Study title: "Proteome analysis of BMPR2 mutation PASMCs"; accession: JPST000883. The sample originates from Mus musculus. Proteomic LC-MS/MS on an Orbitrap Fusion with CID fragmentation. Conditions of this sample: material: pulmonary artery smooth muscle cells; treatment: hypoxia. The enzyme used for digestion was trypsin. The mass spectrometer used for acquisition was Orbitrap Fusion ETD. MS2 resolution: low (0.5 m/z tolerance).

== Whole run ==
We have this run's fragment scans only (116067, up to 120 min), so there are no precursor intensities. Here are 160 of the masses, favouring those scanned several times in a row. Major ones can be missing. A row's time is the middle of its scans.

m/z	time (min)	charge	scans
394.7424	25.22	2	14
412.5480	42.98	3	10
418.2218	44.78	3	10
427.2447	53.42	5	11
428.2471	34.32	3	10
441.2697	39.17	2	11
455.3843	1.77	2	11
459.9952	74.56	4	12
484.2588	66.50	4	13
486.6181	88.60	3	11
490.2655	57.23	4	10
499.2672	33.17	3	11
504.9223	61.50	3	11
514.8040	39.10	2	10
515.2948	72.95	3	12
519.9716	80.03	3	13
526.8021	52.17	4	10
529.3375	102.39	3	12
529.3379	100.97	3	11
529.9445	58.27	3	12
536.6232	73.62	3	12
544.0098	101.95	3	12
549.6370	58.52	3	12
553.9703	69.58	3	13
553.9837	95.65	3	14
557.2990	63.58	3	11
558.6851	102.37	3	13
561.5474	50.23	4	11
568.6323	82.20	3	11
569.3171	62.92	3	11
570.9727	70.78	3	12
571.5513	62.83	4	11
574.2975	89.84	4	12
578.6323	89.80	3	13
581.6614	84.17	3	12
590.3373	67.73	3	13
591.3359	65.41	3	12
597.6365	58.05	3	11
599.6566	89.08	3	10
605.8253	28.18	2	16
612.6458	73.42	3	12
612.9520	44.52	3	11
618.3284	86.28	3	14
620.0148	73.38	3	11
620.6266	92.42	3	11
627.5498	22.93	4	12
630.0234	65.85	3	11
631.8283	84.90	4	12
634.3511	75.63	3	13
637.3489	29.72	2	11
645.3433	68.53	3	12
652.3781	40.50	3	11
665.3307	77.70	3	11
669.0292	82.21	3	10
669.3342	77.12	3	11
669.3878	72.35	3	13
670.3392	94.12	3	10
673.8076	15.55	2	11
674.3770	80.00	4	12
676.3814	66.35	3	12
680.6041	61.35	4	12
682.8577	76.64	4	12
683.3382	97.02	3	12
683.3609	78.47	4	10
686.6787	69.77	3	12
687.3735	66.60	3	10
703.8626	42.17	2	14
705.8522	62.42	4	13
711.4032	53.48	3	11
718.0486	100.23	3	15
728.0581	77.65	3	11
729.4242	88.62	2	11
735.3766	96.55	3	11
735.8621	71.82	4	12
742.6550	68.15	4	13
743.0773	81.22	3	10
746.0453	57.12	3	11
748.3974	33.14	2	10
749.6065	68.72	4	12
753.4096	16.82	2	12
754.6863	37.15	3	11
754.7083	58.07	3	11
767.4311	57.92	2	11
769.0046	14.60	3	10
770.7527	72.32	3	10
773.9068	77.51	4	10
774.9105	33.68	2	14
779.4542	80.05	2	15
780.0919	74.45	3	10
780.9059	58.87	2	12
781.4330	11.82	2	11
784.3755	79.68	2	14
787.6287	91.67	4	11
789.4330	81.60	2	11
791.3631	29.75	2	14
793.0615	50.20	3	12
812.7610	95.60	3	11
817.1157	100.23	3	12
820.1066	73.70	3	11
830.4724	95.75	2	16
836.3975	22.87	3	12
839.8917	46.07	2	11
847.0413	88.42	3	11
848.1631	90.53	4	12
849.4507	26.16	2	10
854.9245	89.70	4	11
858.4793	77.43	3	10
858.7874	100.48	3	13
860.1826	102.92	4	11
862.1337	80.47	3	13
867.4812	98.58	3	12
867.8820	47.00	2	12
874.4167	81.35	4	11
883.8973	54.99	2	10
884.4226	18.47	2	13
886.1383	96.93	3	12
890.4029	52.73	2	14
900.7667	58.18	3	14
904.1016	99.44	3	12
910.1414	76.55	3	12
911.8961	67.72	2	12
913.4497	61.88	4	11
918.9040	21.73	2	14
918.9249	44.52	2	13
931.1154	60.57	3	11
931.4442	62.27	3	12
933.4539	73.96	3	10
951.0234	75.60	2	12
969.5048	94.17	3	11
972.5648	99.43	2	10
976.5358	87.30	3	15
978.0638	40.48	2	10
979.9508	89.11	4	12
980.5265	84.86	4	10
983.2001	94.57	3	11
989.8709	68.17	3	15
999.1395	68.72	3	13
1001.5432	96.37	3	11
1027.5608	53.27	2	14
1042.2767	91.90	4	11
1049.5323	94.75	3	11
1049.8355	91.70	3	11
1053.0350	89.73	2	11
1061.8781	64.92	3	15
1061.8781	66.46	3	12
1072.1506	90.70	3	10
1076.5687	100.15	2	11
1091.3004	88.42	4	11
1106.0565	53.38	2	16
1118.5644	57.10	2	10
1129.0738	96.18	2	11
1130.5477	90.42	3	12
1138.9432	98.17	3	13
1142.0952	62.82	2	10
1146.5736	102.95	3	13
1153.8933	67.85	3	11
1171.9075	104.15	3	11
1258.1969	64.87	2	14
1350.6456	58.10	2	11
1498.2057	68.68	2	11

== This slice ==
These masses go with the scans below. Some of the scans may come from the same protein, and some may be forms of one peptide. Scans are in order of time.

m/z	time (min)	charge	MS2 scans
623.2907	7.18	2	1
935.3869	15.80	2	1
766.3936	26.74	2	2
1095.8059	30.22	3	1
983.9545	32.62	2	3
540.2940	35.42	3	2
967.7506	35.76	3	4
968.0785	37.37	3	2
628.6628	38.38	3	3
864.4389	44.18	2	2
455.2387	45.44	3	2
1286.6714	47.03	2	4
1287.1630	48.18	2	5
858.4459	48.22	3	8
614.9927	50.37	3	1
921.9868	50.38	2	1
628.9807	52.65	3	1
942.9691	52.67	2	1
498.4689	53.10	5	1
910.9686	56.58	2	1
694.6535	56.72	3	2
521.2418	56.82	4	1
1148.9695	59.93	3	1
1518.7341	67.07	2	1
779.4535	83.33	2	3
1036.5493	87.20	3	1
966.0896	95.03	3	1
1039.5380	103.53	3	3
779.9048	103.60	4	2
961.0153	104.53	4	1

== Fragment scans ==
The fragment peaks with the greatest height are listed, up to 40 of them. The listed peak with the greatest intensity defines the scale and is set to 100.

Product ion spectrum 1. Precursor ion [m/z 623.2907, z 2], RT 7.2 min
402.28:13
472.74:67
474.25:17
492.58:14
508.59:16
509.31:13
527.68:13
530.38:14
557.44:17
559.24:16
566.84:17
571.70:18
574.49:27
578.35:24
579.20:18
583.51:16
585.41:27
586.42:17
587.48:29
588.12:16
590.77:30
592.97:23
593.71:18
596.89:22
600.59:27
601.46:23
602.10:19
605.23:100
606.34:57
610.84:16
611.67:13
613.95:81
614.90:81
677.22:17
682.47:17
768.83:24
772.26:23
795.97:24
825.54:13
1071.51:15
Candidate sequences: {"WDRQGENGQR": "high, 99%"}
Ions assigned: 474.25 [y4] | 472.74 [y8++] | 530.38 [y9++] | 772.26 [b6] | 1071.51 [b9] | 613.95 [precursor-H2O++]

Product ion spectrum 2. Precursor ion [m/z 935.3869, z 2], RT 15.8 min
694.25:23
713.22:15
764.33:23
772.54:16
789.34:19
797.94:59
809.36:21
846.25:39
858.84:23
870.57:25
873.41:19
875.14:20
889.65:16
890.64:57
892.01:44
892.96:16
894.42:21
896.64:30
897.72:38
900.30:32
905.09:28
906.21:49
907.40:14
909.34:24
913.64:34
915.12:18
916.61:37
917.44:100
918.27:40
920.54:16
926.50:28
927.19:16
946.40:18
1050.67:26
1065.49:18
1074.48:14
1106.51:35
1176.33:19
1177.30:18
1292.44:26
Candidate sequences: {"C(+57.02)DSSKWC(+57.02)HDNGVNYK": "fairly high, 90%"}
Ions assigned: 694.25 [y6] | 809.36 [y7] | 946.40 [y8] | 1106.51 [y9] | 1292.44 [y10] | 797.94 [y13++] | 764.33 [b6] | 1176.33 [b9] | 906.21 [b7-H2O] | 926.50 [precursor-H2O++] | 907.40 [b7-H2O isotope]

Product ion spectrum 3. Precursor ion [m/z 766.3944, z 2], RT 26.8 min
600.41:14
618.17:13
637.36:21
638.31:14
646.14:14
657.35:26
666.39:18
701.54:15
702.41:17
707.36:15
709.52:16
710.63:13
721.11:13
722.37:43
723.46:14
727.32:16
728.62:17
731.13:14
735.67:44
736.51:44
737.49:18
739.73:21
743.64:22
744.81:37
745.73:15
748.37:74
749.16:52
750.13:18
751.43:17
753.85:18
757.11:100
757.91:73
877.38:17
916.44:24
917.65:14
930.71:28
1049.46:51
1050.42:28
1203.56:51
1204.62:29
Candidate sequences: {"GPSLKGDLGASSPSMK": "fairly high, 90%"}
Ions assigned: 707.36 [y7] | 877.38 [y9] | 1049.46 [y11] | 646.14 [y13++] | 637.36 [b7-H2O] | 751.43 [b8-NH3] | 757.11 [precursor-H2O++] | 1050.42 [y11 isotope]

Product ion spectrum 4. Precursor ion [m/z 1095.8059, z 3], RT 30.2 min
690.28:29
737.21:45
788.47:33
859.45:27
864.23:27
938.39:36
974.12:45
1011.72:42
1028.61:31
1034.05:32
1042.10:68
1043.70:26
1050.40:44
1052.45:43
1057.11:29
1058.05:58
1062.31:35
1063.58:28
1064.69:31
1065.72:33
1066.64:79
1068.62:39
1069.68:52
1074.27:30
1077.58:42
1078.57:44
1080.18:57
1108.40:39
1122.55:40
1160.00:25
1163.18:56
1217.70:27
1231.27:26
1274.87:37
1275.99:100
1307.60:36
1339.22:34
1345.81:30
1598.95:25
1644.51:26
Candidate sequences: {"GEFKC(+57.02)DPHEATC(+57.02)YDDGKTYHVGEQWQK": "low, 60%"}
Ions assigned: 1011.72 [y8] | 788.47 [y13++] | 1058.05 [y17++] | 1034.05 [y25+++] | 1217.70 [y20-H2O++]

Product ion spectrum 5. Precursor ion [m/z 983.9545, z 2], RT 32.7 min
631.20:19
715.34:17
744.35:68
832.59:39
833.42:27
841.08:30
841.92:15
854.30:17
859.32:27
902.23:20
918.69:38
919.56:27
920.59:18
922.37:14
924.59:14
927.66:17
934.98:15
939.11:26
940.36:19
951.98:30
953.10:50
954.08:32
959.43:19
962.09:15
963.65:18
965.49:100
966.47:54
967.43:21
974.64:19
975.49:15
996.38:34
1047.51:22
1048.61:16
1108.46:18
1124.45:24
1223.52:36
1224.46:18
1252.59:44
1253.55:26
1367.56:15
Candidate sequences: {"IGDQWDKQHDLGHMMR": "high, 99%"}
Ions assigned: 631.20 [y5] | 744.35 [y6] | 859.32 [y7] | 996.38 [y8] | 1124.45 [y9] | 1252.59 [y10] | 1367.56 [y11] | 715.34 [b6] | 1108.46 [b9] | 1223.52 [b10] | 1224.46 [b10 isotope] | 1253.55 [y10 isotope]

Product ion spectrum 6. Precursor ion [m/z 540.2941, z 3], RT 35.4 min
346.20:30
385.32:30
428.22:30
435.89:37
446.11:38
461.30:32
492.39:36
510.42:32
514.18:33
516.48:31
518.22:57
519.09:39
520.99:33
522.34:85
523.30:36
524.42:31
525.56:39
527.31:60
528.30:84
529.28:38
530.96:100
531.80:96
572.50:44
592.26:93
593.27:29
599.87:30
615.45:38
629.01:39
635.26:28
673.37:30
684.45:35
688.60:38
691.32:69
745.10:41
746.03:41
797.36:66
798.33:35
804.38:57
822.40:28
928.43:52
Candidate sequences: {"LIRDEGLMVMDKAK": "fairly high, 90%"}
Ions assigned: 346.20 [y3] | 461.30 [y4] | 592.26 [y5] | 691.32 [y6] | 822.40 [y7] | 797.36 [b7] | 928.43 [b8] | 514.18 [b9++] | 673.37 [y6-H2O] | 593.27 [y5 isotope] | 798.33 [b7 isotope]

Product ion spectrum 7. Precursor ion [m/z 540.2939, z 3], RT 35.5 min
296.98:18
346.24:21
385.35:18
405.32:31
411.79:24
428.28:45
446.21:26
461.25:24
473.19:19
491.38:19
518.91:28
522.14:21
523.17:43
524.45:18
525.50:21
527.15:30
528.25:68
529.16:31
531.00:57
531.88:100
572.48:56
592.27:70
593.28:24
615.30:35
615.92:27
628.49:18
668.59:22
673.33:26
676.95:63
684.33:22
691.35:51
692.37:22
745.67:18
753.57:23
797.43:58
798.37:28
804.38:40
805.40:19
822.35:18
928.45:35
Same precursor as scan 6 and at about the same time. The peaks in common include that scan's b7, b8, y3, y4, y5, y6 and y7.
Candidate sequences: {"LIRDEGLMVMDKAK": "high, 99%"}
Ions assigned: 346.24 [y3] | 461.25 [y4] | 592.27 [y5] | 691.35 [y6] | 822.35 [y7] | 411.79 [y7++] | 753.57 [y13++] | 684.33 [b6] | 797.43 [b7] | 928.45 [b8] | 673.33 [y6-H2O] | 628.49 [b11-H2O++] | 593.28 [y5 isotope] | 692.37 [y6 isotope] | 798.37 [b7 isotope]

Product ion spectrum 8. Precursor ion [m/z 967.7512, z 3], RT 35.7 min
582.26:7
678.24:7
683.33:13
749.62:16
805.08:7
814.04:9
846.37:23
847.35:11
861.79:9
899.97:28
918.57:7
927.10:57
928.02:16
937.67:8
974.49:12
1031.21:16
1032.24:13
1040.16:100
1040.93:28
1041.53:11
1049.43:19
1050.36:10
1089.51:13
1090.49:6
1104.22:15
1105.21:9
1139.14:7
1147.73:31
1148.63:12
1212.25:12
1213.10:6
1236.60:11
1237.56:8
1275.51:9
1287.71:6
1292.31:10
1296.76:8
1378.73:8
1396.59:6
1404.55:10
Candidate sequences: {"GFNC(+57.02)ESKPEPEETC(+57.02)FDKYTGNTYK": "high, 99%"}
Ions assigned: 582.26 [y5] | 683.33 [y6] | 846.37 [y7] | 974.49 [y8] | 1089.51 [y9] | 1236.60 [y10] | 1396.59 [y11] | 749.62 [y12++] | 814.04 [y13++] | 927.10 [y15++] | 1040.16 [y17++] | 1104.22 [y18++] | 1147.73 [y19++] | 1212.25 [y20++] | 1292.31 [y21++] | 861.79 [y21+++] | 899.97 [y22+++] | 1049.43 [b9] | 1275.51 [b11] | 1404.55 [b12] | 1296.76 [b22++] | 805.08 [y13-H2O++] | 678.24 [b6-NH3] | 1287.71 [b22-H2O++] | 847.35 [y7 isotope] | 1050.36 [b9 isotope] | 1090.49 [y9 isotope] | 1237.56 [y10 isotope]

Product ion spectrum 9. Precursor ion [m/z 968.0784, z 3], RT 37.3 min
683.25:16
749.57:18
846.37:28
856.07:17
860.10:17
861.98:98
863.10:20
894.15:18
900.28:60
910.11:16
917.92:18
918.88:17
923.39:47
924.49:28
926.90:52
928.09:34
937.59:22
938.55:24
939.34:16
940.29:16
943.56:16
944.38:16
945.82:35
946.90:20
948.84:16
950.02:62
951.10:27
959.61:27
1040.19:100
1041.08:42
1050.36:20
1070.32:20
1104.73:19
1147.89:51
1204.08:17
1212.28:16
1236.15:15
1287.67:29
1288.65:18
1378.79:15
Relative to scan 8, the neutral mass is about 0.98 Da heavier. The peaks in common include scan 8's y7, y12++, y15++, y17++, y19++, y20++, y21+++ and y22+++.
Candidate sequences: {"GFN(+0.98)C(+57.02)ESKPEPEETC(+57.02)FDKYTGNTYK": "medium, 75%"}
Ions assigned: 683.25 [y6] | 846.37 [y7] | 749.57 [y12++] | 926.90 [y15++] | 1040.19 [y17++] | 1147.89 [y19++] | 1212.28 [y20++] | 861.98 [y21+++] | 900.28 [y22+++] | 1050.36 [b9] | 1378.79 [b23++]

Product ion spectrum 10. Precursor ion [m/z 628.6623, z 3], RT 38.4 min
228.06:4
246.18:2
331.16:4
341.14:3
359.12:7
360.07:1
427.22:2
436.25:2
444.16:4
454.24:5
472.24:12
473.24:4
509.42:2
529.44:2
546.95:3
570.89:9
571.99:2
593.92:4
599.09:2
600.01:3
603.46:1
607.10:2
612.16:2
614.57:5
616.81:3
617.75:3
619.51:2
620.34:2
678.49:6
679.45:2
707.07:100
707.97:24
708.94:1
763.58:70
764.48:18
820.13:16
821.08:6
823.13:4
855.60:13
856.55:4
Candidate sequences: {"SSAILGQYQAYSGQVRR": "high, 99%"}
Ions assigned: 331.16 [y2] | 678.49 [y11++] | 707.07 [y12++] | 763.58 [y13++] | 820.13 [y14++] | 570.89 [y15+++] | 246.18 [b3] | 359.12 [b4] | 472.24 [b5] | 228.06 [b3-H2O] | 341.14 [b4-H2O] | 454.24 [b5-H2O] | 855.60 [y15++ or b16++] | 360.07 [b4 isotope] | 473.24 [b5 isotope]

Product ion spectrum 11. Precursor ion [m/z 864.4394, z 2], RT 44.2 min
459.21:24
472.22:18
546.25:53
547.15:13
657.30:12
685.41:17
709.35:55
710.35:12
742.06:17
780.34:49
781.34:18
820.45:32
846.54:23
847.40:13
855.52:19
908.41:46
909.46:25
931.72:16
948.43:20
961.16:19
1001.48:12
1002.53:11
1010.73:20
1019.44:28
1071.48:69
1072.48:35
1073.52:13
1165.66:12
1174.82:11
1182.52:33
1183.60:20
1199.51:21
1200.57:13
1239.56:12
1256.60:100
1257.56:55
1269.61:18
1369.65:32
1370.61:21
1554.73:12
Compared with scan 10, the neutral mass is about 156.10 Da lighter. Recurring here: that scan's b5. Moved by the same mass, divided by the ion's charge: that scan's y13++ to 685.41 (y12++ here), y14++ to 742.06 (y13++ here).
Candidate sequences: {"SSAILGQYQAYSGQVR": "high, 99%"}
Ions assigned: 459.21 [y4] | 546.25 [y5] | 709.35 [y6] | 780.34 [y7] | 908.41 [y8] | 1071.48 [y9] | 1199.51 [y10] | 1256.60 [y11] | 1369.65 [y12] | 685.41 [y12++] | 742.06 [y13++] | 472.22 [b5] | 657.30 [b7] | 820.45 [b8] | 948.43 [b9] | 1019.44 [b10] | 1182.52 [b11] | 1269.61 [b12] | 1239.56 [y11-NH3] | 1001.48 [b10-H2O] | 855.52 [precursor-H2O++] | 547.15 [y5 isotope] | 710.35 [y6 isotope] | 781.34 [y7 isotope] | 909.46 [y8 isotope] | 1072.48 [y9 isotope] | 1183.60 [b11 isotope] | 1200.57 [y10 isotope] | 1257.56 [y11 isotope] | 1370.61 [y12 isotope]

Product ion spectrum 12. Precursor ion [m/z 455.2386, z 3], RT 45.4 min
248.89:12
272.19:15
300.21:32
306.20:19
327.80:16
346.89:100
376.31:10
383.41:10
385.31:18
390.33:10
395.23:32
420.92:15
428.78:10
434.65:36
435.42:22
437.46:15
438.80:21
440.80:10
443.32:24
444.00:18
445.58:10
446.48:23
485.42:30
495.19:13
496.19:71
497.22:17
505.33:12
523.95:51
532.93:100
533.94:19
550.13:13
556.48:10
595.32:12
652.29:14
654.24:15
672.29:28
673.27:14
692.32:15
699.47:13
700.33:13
Candidate sequences: {"WLPSTSPVTGYR": "high, 99%"}
Ions assigned: 395.23 [y3] | 496.19 [y4] | 595.32 [y5] | 692.32 [y6] | 346.89 [y6++] | 390.33 [y7++] | 440.80 [y8++] | 532.93 [y10++] | 300.21 [b2] | 672.29 [b6] | 385.31 [b7++] | 434.65 [b8++] | 485.42 [b9++] | 654.24 [b6-H2O] | 327.80 [b6-H2O++] | 376.31 [b7-H2O++] | 272.19 [a2] | 497.22 [y4 isotope] | 673.27 [b6 isotope]

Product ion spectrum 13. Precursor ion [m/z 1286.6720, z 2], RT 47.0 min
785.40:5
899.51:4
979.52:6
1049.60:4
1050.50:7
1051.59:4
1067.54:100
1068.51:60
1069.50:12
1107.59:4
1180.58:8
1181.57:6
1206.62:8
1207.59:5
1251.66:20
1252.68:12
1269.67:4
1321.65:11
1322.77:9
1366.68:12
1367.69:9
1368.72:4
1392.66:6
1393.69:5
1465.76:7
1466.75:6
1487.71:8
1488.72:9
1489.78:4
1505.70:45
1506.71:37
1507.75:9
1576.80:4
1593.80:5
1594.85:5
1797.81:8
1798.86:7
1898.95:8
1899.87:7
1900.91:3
Candidate sequences: {"TKTETITGFQVDAIPANGQTPVQR": "fairly high, 90%"}
Ions assigned: 785.40 [y7] | 1067.54 [y10] | 1180.58 [y11] | 1251.66 [y12] | 1366.68 [y13] | 1465.76 [y14] | 1593.80 [y15] | 1797.81 [y17] | 1898.95 [y18] | 979.52 [b9] | 1107.59 [b10] | 1206.62 [b11] | 1321.65 [b12] | 1392.66 [b13] | 1505.70 [b14] | 1049.60 [y10-H2O] | 1050.50 [y10-NH3] | 1576.80 [y15-NH3] | 1487.71 [b14-H2O] | 1488.72 [b14-NH3] | 1051.59 [y10-NH3 isotope] | 1068.51 [y10 isotope] | 1181.57 [y11 isotope] | 1207.59 [b11 isotope] | 1252.68 [y12 isotope] | 1322.77 [b12 isotope] | 1367.69 [y13 isotope] | 1393.69 [b13 isotope] | 1466.75 [y14 isotope] | 1489.78 [b14-NH3 isotope] | 1506.71 [b14 isotope] | 1594.85 [y15 isotope] | 1798.86 [y17 isotope] | 1899.87 [y18 isotope]

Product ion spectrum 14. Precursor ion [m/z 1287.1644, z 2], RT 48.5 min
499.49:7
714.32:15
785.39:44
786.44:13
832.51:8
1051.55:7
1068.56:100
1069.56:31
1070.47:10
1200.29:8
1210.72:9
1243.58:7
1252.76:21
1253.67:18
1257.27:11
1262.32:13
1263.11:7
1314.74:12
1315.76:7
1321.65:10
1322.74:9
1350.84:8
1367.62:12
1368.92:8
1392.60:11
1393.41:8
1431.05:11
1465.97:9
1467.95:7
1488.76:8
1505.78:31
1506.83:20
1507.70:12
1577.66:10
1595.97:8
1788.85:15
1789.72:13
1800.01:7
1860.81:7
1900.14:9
Relative to scan 13, this peptide measures about 0.98 Da heavier. Recurring here: that scan's b12, b13, b14 and y7.
Candidate sequences: {"TKTETITGFQVDAIPAN(+0.98)GQTPVQR": "fairly high, 90%"}
Ions assigned: 499.49 [y4] | 785.39 [y7] | 1068.56 [y10] | 1252.76 [y12] | 1367.62 [y13] | 1900.14 [y18] | 832.51 [b8] | 1321.65 [b12] | 1392.60 [b13] | 1505.78 [b14] | 1788.85 [b17] | 1200.29 [b23++] | 1051.55 [y10-NH3] | 1350.84 [y13-NH3] | 1488.76 [b14-NH3] | 786.44 [y7 isotope] | 1069.56 [y10 isotope] | 1253.67 [y12 isotope] | 1322.74 [b12 isotope] | 1393.41 [b13 isotope] | 1506.83 [b14 isotope] | 1789.72 [b17 isotope]

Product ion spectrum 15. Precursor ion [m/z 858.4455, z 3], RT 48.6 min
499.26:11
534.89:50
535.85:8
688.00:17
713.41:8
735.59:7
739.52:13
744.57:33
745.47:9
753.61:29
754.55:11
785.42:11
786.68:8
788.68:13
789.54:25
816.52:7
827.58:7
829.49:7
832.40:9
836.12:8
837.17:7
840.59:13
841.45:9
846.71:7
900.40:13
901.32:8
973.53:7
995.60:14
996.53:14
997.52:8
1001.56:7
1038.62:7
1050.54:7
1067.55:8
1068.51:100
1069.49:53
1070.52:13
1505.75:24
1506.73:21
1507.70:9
Candidate sequences: {"TKTETITGFQVDAIPAN(+0.98)GQTPVQR": "low, 40%"}
Ions assigned: 499.26 [y4] | 785.42 [y7] | 900.40 [y8] | 1068.51 [y10] | 534.89 [y10++] | 832.40 [b8] | 1505.75 [b14] | 753.61 [b14++] | 1050.54 [y10-H2O] | 688.00 [b13-H2O++] | 744.57 [b14-H2O++] | 901.32 [y8 isotope] | 1069.49 [y10 isotope] | 1506.73 [b14 isotope]

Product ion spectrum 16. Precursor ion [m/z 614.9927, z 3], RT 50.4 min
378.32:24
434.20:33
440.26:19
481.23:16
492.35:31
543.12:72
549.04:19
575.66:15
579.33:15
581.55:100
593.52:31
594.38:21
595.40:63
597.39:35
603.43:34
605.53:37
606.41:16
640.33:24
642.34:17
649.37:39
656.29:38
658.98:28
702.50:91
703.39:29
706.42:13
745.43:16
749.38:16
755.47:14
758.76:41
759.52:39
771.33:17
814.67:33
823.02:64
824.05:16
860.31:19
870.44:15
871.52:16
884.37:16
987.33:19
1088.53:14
Candidate sequences: {"TPQISMSDIDLNVKGPK": "high, 99%"}
Ions assigned: 642.34 [y6] | 755.47 [y7] | 378.32 [y7++] | 870.44 [y8] | 492.35 [y9++] | 593.52 [y11++] | 658.98 [y12++] | 702.50 [y13++] | 758.76 [y14++] | 823.02 [y15++] | 871.52 [y16++] | 581.55 [y16+++] | 440.26 [b4] | 745.43 [b7] | 860.31 [b8] | 1088.53 [b10] | 640.33 [b6-H2O] | 649.37 [b12-H2O++]

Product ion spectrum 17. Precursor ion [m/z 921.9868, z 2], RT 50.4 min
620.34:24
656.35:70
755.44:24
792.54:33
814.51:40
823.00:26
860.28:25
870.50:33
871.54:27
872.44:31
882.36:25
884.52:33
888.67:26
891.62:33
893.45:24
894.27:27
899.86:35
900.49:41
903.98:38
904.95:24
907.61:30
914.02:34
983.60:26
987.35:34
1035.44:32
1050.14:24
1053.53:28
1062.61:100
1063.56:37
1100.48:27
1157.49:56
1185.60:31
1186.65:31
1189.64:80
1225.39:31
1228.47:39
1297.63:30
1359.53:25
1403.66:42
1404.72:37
Same neutral mass as scan 16, at another charge and at about the same time. The peaks in common include that scan's b8, y7, y8 and y15++.
Candidate sequences: {"TPQISMSDIDLNVKGPK": "fairly high, 90%"}
Ions assigned: 755.44 [y7] | 870.50 [y8] | 983.60 [y9] | 1185.60 [y11] | 1403.66 [y13] | 823.00 [y15++] | 860.28 [b8] | 1297.63 [b12-H2O] | 1404.72 [y13 isotope]

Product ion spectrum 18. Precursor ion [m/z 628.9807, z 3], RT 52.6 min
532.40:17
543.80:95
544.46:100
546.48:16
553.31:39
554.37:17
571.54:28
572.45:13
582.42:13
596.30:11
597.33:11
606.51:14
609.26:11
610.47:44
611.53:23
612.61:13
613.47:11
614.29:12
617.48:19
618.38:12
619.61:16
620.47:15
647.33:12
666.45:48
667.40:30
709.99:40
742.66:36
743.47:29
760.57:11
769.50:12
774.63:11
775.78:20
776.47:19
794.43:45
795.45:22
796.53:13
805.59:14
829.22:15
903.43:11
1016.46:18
Candidate sequences: {"C(+57.02)DELKGQFLQLSQYR": "high, 99%"}
Ions assigned: 553.31 [y4] | 666.45 [y5] | 794.43 [y6] | 805.59 [y13++] | 546.48 [b9++] | 610.47 [b10++] | 774.63 [b13++] | 776.47 [y6-H2O] | 554.37 [y4 isotope] | 795.45 [y6 isotope]

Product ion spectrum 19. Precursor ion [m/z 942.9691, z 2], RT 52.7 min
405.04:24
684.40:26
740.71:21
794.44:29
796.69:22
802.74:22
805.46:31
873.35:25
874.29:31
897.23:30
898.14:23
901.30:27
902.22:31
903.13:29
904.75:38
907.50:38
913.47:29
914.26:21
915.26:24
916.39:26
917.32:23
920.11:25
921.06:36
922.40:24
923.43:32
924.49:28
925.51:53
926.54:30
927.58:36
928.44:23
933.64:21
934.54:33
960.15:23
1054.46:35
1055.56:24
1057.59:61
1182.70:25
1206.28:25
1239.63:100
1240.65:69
Candidate sequences: {"C(+57.02)DELKGQFLQLSQYR": "high, 99%"}
Ions assigned: 794.44 [y6] | 907.50 [y7] | 1054.46 [y8] | 1182.70 [y9] | 1239.63 [y10] | 684.40 [y11++] | 805.46 [y13++] | 405.04 [b3] | 1055.56 [y8 isotope] | 1240.65 [y10 isotope]

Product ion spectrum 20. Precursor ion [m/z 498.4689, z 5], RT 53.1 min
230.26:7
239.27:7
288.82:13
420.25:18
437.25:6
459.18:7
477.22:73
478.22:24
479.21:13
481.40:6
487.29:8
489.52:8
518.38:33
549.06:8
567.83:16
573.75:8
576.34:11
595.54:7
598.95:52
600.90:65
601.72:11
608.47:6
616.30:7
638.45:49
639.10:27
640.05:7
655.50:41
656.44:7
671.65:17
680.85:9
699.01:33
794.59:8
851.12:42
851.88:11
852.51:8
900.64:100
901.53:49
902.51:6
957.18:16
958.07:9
Candidate sequences: {"VLEDSDLKKSDIDEIVLVGGSTR": "fairly high, 90%"}
Ions assigned: 420.25 [y4] | 477.22 [y5] | 239.27 [y5++] | 576.34 [y6] | 288.82 [y6++] | 901.53 [y9] | 616.30 [b11++] | 487.29 [b13+++] | 794.59 [b14++] | 851.12 [b15++] | 567.83 [b15+++] | 900.64 [b16++] | 600.90 [b16+++] | 957.18 [b17++] | 638.45 [b17+++] | 671.65 [b18+++] | 459.18 [y5-H2O] | 478.22 [y5 isotope] | 902.51 [y9 isotope]

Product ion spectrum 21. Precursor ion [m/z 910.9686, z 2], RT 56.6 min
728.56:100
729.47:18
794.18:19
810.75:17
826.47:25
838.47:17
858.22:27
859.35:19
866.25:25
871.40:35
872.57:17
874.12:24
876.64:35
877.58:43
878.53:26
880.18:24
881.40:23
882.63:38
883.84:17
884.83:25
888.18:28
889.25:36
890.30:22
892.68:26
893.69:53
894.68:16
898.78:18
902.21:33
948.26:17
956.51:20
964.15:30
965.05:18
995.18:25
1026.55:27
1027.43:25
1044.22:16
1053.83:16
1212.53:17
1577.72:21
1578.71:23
Candidate sequences: {"FSMPGFKAEGPEVSLPK": "fairly high, 90%"}
Ions assigned: 826.47 [y8] | 1026.55 [y10] | 728.56 [y14++] | 866.25 [b8] | 1577.72 [b15] | 902.21 [precursor-H2O++] | 1578.71 [b15 isotope]

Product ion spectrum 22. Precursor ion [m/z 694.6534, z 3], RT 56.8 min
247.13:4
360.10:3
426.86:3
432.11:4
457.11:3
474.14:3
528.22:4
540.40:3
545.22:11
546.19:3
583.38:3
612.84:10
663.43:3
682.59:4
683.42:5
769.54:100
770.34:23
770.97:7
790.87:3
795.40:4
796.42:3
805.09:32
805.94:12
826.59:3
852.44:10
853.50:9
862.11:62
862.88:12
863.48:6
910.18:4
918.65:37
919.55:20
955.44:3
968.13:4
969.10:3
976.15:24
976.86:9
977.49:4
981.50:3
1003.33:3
Candidate sequences: {"MDINAPDMDVQGPDWHLK": "high, 99%"}
Ions assigned: 583.38 [y4] | 795.40 [y6] | 852.44 [y7] | 426.86 [y7++] | 540.40 [y9++] | 663.43 [y11++] | 769.54 [y13++] | 805.09 [y14++] | 862.11 [y15++] | 918.65 [y16++] | 612.84 [y16+++] | 976.15 [y17++] | 247.13 [b2] | 360.10 [b3] | 474.14 [b4] | 545.22 [b5] | 1003.33 [b9] | 457.11 [b4-NH3] | 528.22 [b5-NH3] | 546.19 [b5 isotope]

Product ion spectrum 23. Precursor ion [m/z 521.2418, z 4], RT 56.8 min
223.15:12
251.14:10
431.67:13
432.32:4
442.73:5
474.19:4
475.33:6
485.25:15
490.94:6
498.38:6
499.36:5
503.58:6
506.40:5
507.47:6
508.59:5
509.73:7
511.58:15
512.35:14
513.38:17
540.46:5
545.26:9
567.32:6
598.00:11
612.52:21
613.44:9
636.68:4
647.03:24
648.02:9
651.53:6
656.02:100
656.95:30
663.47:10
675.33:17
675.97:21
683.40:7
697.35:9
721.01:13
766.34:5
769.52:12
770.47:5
The same neutral mass as scan 22, in a different charge state and at about the same time. The peaks in common include scan 22's b4, b5, y9++, y11++ and y13++.
Candidate sequences: {"MDINAPDMDVQGPDWHLK": "fairly high, 90%"}
Ions assigned: 490.94 [y8++] | 540.46 [y9++] | 598.00 [y10++] | 663.47 [y11++] | 721.01 [y12++] | 769.52 [y13++] | 513.38 [y13+++] | 474.19 [b4] | 545.26 [b5]

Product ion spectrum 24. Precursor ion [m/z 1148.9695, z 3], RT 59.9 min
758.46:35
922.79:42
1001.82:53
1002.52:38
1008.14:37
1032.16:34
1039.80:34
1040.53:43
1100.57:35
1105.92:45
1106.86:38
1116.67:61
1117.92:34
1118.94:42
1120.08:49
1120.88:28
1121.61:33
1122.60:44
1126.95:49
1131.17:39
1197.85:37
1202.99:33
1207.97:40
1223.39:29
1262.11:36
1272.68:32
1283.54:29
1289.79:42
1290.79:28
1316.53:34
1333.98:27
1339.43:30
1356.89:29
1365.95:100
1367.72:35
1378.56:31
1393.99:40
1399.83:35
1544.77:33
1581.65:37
Candidate sequences: not identified

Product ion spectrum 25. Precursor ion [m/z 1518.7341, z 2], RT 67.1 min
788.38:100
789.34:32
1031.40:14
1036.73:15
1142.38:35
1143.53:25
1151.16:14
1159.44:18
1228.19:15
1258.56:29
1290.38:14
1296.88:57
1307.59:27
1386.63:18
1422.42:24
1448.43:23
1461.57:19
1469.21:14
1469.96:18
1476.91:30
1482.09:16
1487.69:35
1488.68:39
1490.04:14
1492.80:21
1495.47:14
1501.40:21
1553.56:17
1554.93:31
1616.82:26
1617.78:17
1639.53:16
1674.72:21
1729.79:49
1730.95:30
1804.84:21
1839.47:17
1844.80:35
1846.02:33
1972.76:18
Candidate sequences: {"TVEDYQTLNKDIETQVQQDGLWEAGR": "fairly high, 90%"}
Ions assigned: 788.38 [y7] | 1031.40 [y9] | 1159.44 [y10] | 1258.56 [y11] | 1386.63 [y12] | 1487.69 [y13] | 1616.82 [y14] | 1729.79 [y15] | 1844.80 [y16] | 1151.16 [y20++] | 1296.88 [y22++] | 1307.59 [b11] | 789.34 [y7 isotope] | 1488.68 [y13 isotope] | 1617.78 [y14 isotope] | 1730.95 [y15 isotope]

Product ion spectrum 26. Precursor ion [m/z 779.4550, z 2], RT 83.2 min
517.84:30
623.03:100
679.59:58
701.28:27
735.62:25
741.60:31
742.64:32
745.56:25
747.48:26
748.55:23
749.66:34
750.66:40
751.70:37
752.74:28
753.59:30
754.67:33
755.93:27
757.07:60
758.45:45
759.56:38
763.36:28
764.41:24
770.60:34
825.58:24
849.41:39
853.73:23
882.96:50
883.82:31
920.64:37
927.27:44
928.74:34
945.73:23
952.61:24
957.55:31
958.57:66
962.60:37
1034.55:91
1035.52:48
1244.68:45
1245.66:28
Candidate sequences: no peptide assigned

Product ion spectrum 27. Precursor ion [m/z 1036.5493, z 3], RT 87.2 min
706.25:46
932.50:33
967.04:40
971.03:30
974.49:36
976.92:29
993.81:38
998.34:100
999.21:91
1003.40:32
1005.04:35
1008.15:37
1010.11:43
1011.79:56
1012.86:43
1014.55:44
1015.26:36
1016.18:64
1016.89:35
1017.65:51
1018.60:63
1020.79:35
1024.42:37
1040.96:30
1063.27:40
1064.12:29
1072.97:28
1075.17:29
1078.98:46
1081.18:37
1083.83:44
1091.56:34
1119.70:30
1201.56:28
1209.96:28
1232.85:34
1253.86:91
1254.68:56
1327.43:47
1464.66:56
Candidate sequences: {"LVQLFPSDTTLKNDLGVGYLLLGDNDSAK at M+1": "low, 45%"}
Ions assigned: 706.25 [y7] | 932.50 [y9] | 1003.40 [y19++] | 1253.86 [y24++] | 1327.43 [y25++] | 1201.56 [b22++]

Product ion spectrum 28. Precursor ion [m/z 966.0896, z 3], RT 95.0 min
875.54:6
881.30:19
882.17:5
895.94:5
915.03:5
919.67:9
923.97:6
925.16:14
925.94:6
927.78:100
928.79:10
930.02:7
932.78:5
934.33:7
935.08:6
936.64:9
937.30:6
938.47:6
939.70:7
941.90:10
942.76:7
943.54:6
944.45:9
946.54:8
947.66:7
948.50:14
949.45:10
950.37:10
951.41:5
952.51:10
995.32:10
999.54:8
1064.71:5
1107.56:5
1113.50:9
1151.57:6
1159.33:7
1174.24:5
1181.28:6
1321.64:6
Candidate sequences: unidentified

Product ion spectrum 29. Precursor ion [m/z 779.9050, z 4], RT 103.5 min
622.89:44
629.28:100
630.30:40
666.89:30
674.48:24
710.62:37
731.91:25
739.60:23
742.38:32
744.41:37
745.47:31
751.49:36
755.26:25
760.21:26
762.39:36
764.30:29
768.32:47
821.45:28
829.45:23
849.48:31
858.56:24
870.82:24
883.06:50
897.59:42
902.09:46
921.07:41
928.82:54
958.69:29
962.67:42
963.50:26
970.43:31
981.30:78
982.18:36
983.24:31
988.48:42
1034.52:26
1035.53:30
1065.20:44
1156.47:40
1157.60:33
Candidate sequences: {"EFLAATEPEPAPAPAPEEWLDILGNGLLR": "fairly high, 90%"}
Ions assigned: 629.28 [y6] | 742.38 [y7] | 970.43 [y9] | 764.30 [y13++] | 981.30 [y18++] | 1065.20 [y20++] | 762.39 [b7] | 988.48 [b9] | 1156.47 [b11] | 630.30 [y6 isotope] | 1157.60 [b11 isotope]

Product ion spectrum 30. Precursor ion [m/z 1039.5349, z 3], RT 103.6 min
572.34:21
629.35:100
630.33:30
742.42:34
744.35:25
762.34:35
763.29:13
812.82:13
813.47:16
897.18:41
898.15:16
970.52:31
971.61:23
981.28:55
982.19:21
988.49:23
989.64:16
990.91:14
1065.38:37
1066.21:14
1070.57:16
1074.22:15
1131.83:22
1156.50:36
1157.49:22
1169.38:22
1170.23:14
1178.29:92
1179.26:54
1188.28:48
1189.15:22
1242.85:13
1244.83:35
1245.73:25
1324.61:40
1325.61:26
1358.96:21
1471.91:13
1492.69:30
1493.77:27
The same neutral mass as scan 29, in a different charge state and at about the same time. Recurring here: that scan's b7, b9, b11, y6, y7, y9, y18++ and y20++.
Candidate sequences: {"EFLAATEPEPAPAPAPEEWLDILGNGLLR": "fairly high, 90%"}
Ions assigned: 572.34 [y5] | 629.35 [y6] | 742.42 [y7] | 970.52 [y9] | 812.82 [y14++] | 897.18 [y16++] | 981.28 [y18++] | 1065.38 [y20++] | 1178.29 [y22++] | 1242.85 [y23++] | 762.34 [b7] | 988.49 [b9] | 1156.50 [b11] | 1324.61 [b13] | 1492.69 [b15] | 1074.22 [b20++] | 1131.83 [b21++] | 1188.28 [b22++] | 1244.83 [b23++] | 1358.96 [b26++] | 1471.91 [b28++] | 744.35 [b7-H2O] | 630.33 [y6 isotope] | 763.29 [b7 isotope] | 971.61 [y9 isotope] | 989.64 [b9 isotope] | 1157.49 [b11 isotope] | 1325.61 [b13 isotope] | 1493.77 [b15 isotope]

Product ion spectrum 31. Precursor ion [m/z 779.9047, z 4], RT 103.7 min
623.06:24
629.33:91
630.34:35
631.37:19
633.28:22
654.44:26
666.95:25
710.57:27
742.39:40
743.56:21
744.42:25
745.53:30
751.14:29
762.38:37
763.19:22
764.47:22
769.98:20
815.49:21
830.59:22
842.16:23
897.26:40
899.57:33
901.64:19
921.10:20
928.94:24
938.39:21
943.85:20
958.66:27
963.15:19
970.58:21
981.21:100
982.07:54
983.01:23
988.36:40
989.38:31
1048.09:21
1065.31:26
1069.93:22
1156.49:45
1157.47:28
Same precursor as scan 29 and at about the same time. Recurring here: that scan's b7, b9, b11, y6, y7, y9, y13++ and y18++.
Candidate sequences: {"EFLAATEPEPAPAPAPEEWLDILGNGLLR": "fairly high, 90%"}
Ions assigned: 629.33 [y6] | 742.39 [y7] | 970.58 [y9] | 764.47 [y13++] | 897.26 [y16++] | 981.21 [y18++] | 633.28 [b6] | 762.38 [b7] | 988.36 [b9] | 1156.49 [b11] | 630.34 [y6 isotope] | 743.56 [y7 isotope] | 763.19 [b7 isotope] | 989.38 [b9 isotope] | 1157.47 [b11 isotope]

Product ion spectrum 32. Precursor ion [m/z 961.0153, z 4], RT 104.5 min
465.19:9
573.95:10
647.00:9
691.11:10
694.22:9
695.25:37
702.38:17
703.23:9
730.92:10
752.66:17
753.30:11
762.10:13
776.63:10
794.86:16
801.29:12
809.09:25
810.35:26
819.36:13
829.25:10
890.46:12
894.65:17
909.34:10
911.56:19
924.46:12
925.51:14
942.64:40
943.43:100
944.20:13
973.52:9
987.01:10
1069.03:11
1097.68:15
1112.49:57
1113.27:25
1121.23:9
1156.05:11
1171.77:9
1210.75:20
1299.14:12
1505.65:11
Candidate sequences: {"GMMPTDEQFAALIVLGFATLSILFAFILQYFLMK at M+1": "low, 60%"}
Ions assigned: 942.64 [y7] | 1112.49 [y19++] | 890.46 [b8] | 647.00 [b12++] | 911.56 [b17++] | 1097.68 [b21++] | 1210.75 [b23++] | 925.51 [y7-NH3] | 924.46 [y15++ or y7-H2O]

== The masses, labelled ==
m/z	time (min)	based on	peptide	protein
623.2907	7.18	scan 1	WDRQGENGQR	Fn1
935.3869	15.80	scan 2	C(+57.02)DSSKWC(+57.02)HDNGVNYK	Fn1
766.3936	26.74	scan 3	GPSLKGDLGASSPSMK	Ahnak
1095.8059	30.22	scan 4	GEFKC(+57.02)DPHEATC(+57.02)YDDGKTYHVGEQWQK (uncertain)	Fn1, if the peptide is right
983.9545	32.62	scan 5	IGDQWDKQHDLGHMMR	Fn1
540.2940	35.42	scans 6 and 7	LIRDEGLMVMDKAK	Asph
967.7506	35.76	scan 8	GFNC(+57.02)ESKPEPEETC(+57.02)FDKYTGNTYK	Fn1
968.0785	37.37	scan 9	GFN(+0.98)C(+57.02)ESKPEPEETC(+57.02)FDKYTGNTYK (uncertain)	Fn1, if the peptide is right
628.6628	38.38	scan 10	SSAILGQYQAYSGQVRR	H6pd
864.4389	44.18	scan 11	SSAILGQYQAYSGQVR	H6pd
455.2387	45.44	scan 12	WLPSTSPVTGYR	Fn1
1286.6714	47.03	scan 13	TKTETITGFQVDAIPANGQTPVQR	Fn1
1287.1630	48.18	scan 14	TKTETITGFQVDAIPAN(+0.98)GQTPVQR	Fn1
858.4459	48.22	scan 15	TKTETITGFQVDAIPAN(+0.98)GQTPVQR (only a guess)	Fn1, if the peptide is right
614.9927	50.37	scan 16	TPQISMSDIDLNVKGPK	Ahnak
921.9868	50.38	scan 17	TPQISMSDIDLNVKGPK	Ahnak
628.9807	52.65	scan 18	C(+57.02)DELKGQFLQLSQYR	H6pd
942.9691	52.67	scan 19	C(+57.02)DELKGQFLQLSQYR	H6pd
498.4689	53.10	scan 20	VLEDSDLKKSDIDEIVLVGGSTR	Hspa5
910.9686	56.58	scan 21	FSMPGFKAEGPEVSLPK	Ahnak
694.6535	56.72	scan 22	MDINAPDMDVQGPDWHLK	Ahnak
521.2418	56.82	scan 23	MDINAPDMDVQGPDWHLK	Ahnak
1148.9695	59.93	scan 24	no label	-
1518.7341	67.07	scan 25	TVEDYQTLNKDIETQVQQDGLWEAGR	H6pd
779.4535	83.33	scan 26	no label	-
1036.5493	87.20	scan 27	LVQLFPSDTTLKNDLGVGYLLLGDNDSAK at M+1 (only a guess)	Asph, if the peptide is right
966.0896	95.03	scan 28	no label	-
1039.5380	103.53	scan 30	EFLAATEPEPAPAPAPEEWLDILGNGLLR	Fkbp8
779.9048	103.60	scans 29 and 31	EFLAATEPEPAPAPAPEEWLDILGNGLLR	Fkbp8
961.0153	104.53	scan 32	GMMPTDEQFAALIVLGFATLSILFAFILQYFLMK at M+1 (uncertain)	Fndc3b, if the peptide is right

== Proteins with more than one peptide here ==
- Scans 1, 2, 5, 8, 12, 13 and 14: 6 peptides of Fibronectin (Fn1, P11276). These scans cover residues 85-108, 480-495, 1652-1663, 1926-1949, 2335-2349 and 2354-2363 of its 2477 residues. Scans 4, 9 and 15 may belong here too.
- Scans 3, 16, 17, 21, 22 and 23: 4 peptides of AHNAK nucleoprotein (Ahnak, E9Q616). These scans cover residues 1261-1277, 1359-1376, 4294-4310 and 5088-5103 of its 5656 residues.
- Scans 10, 11, 18, 19 and 25: 4 peptides of GDH/6PGL endoplasmic bifunctional protein (H6pd, Q8CFX1). These scans cover residues 92-106, 110-135 and 303-319 of its 789 residues.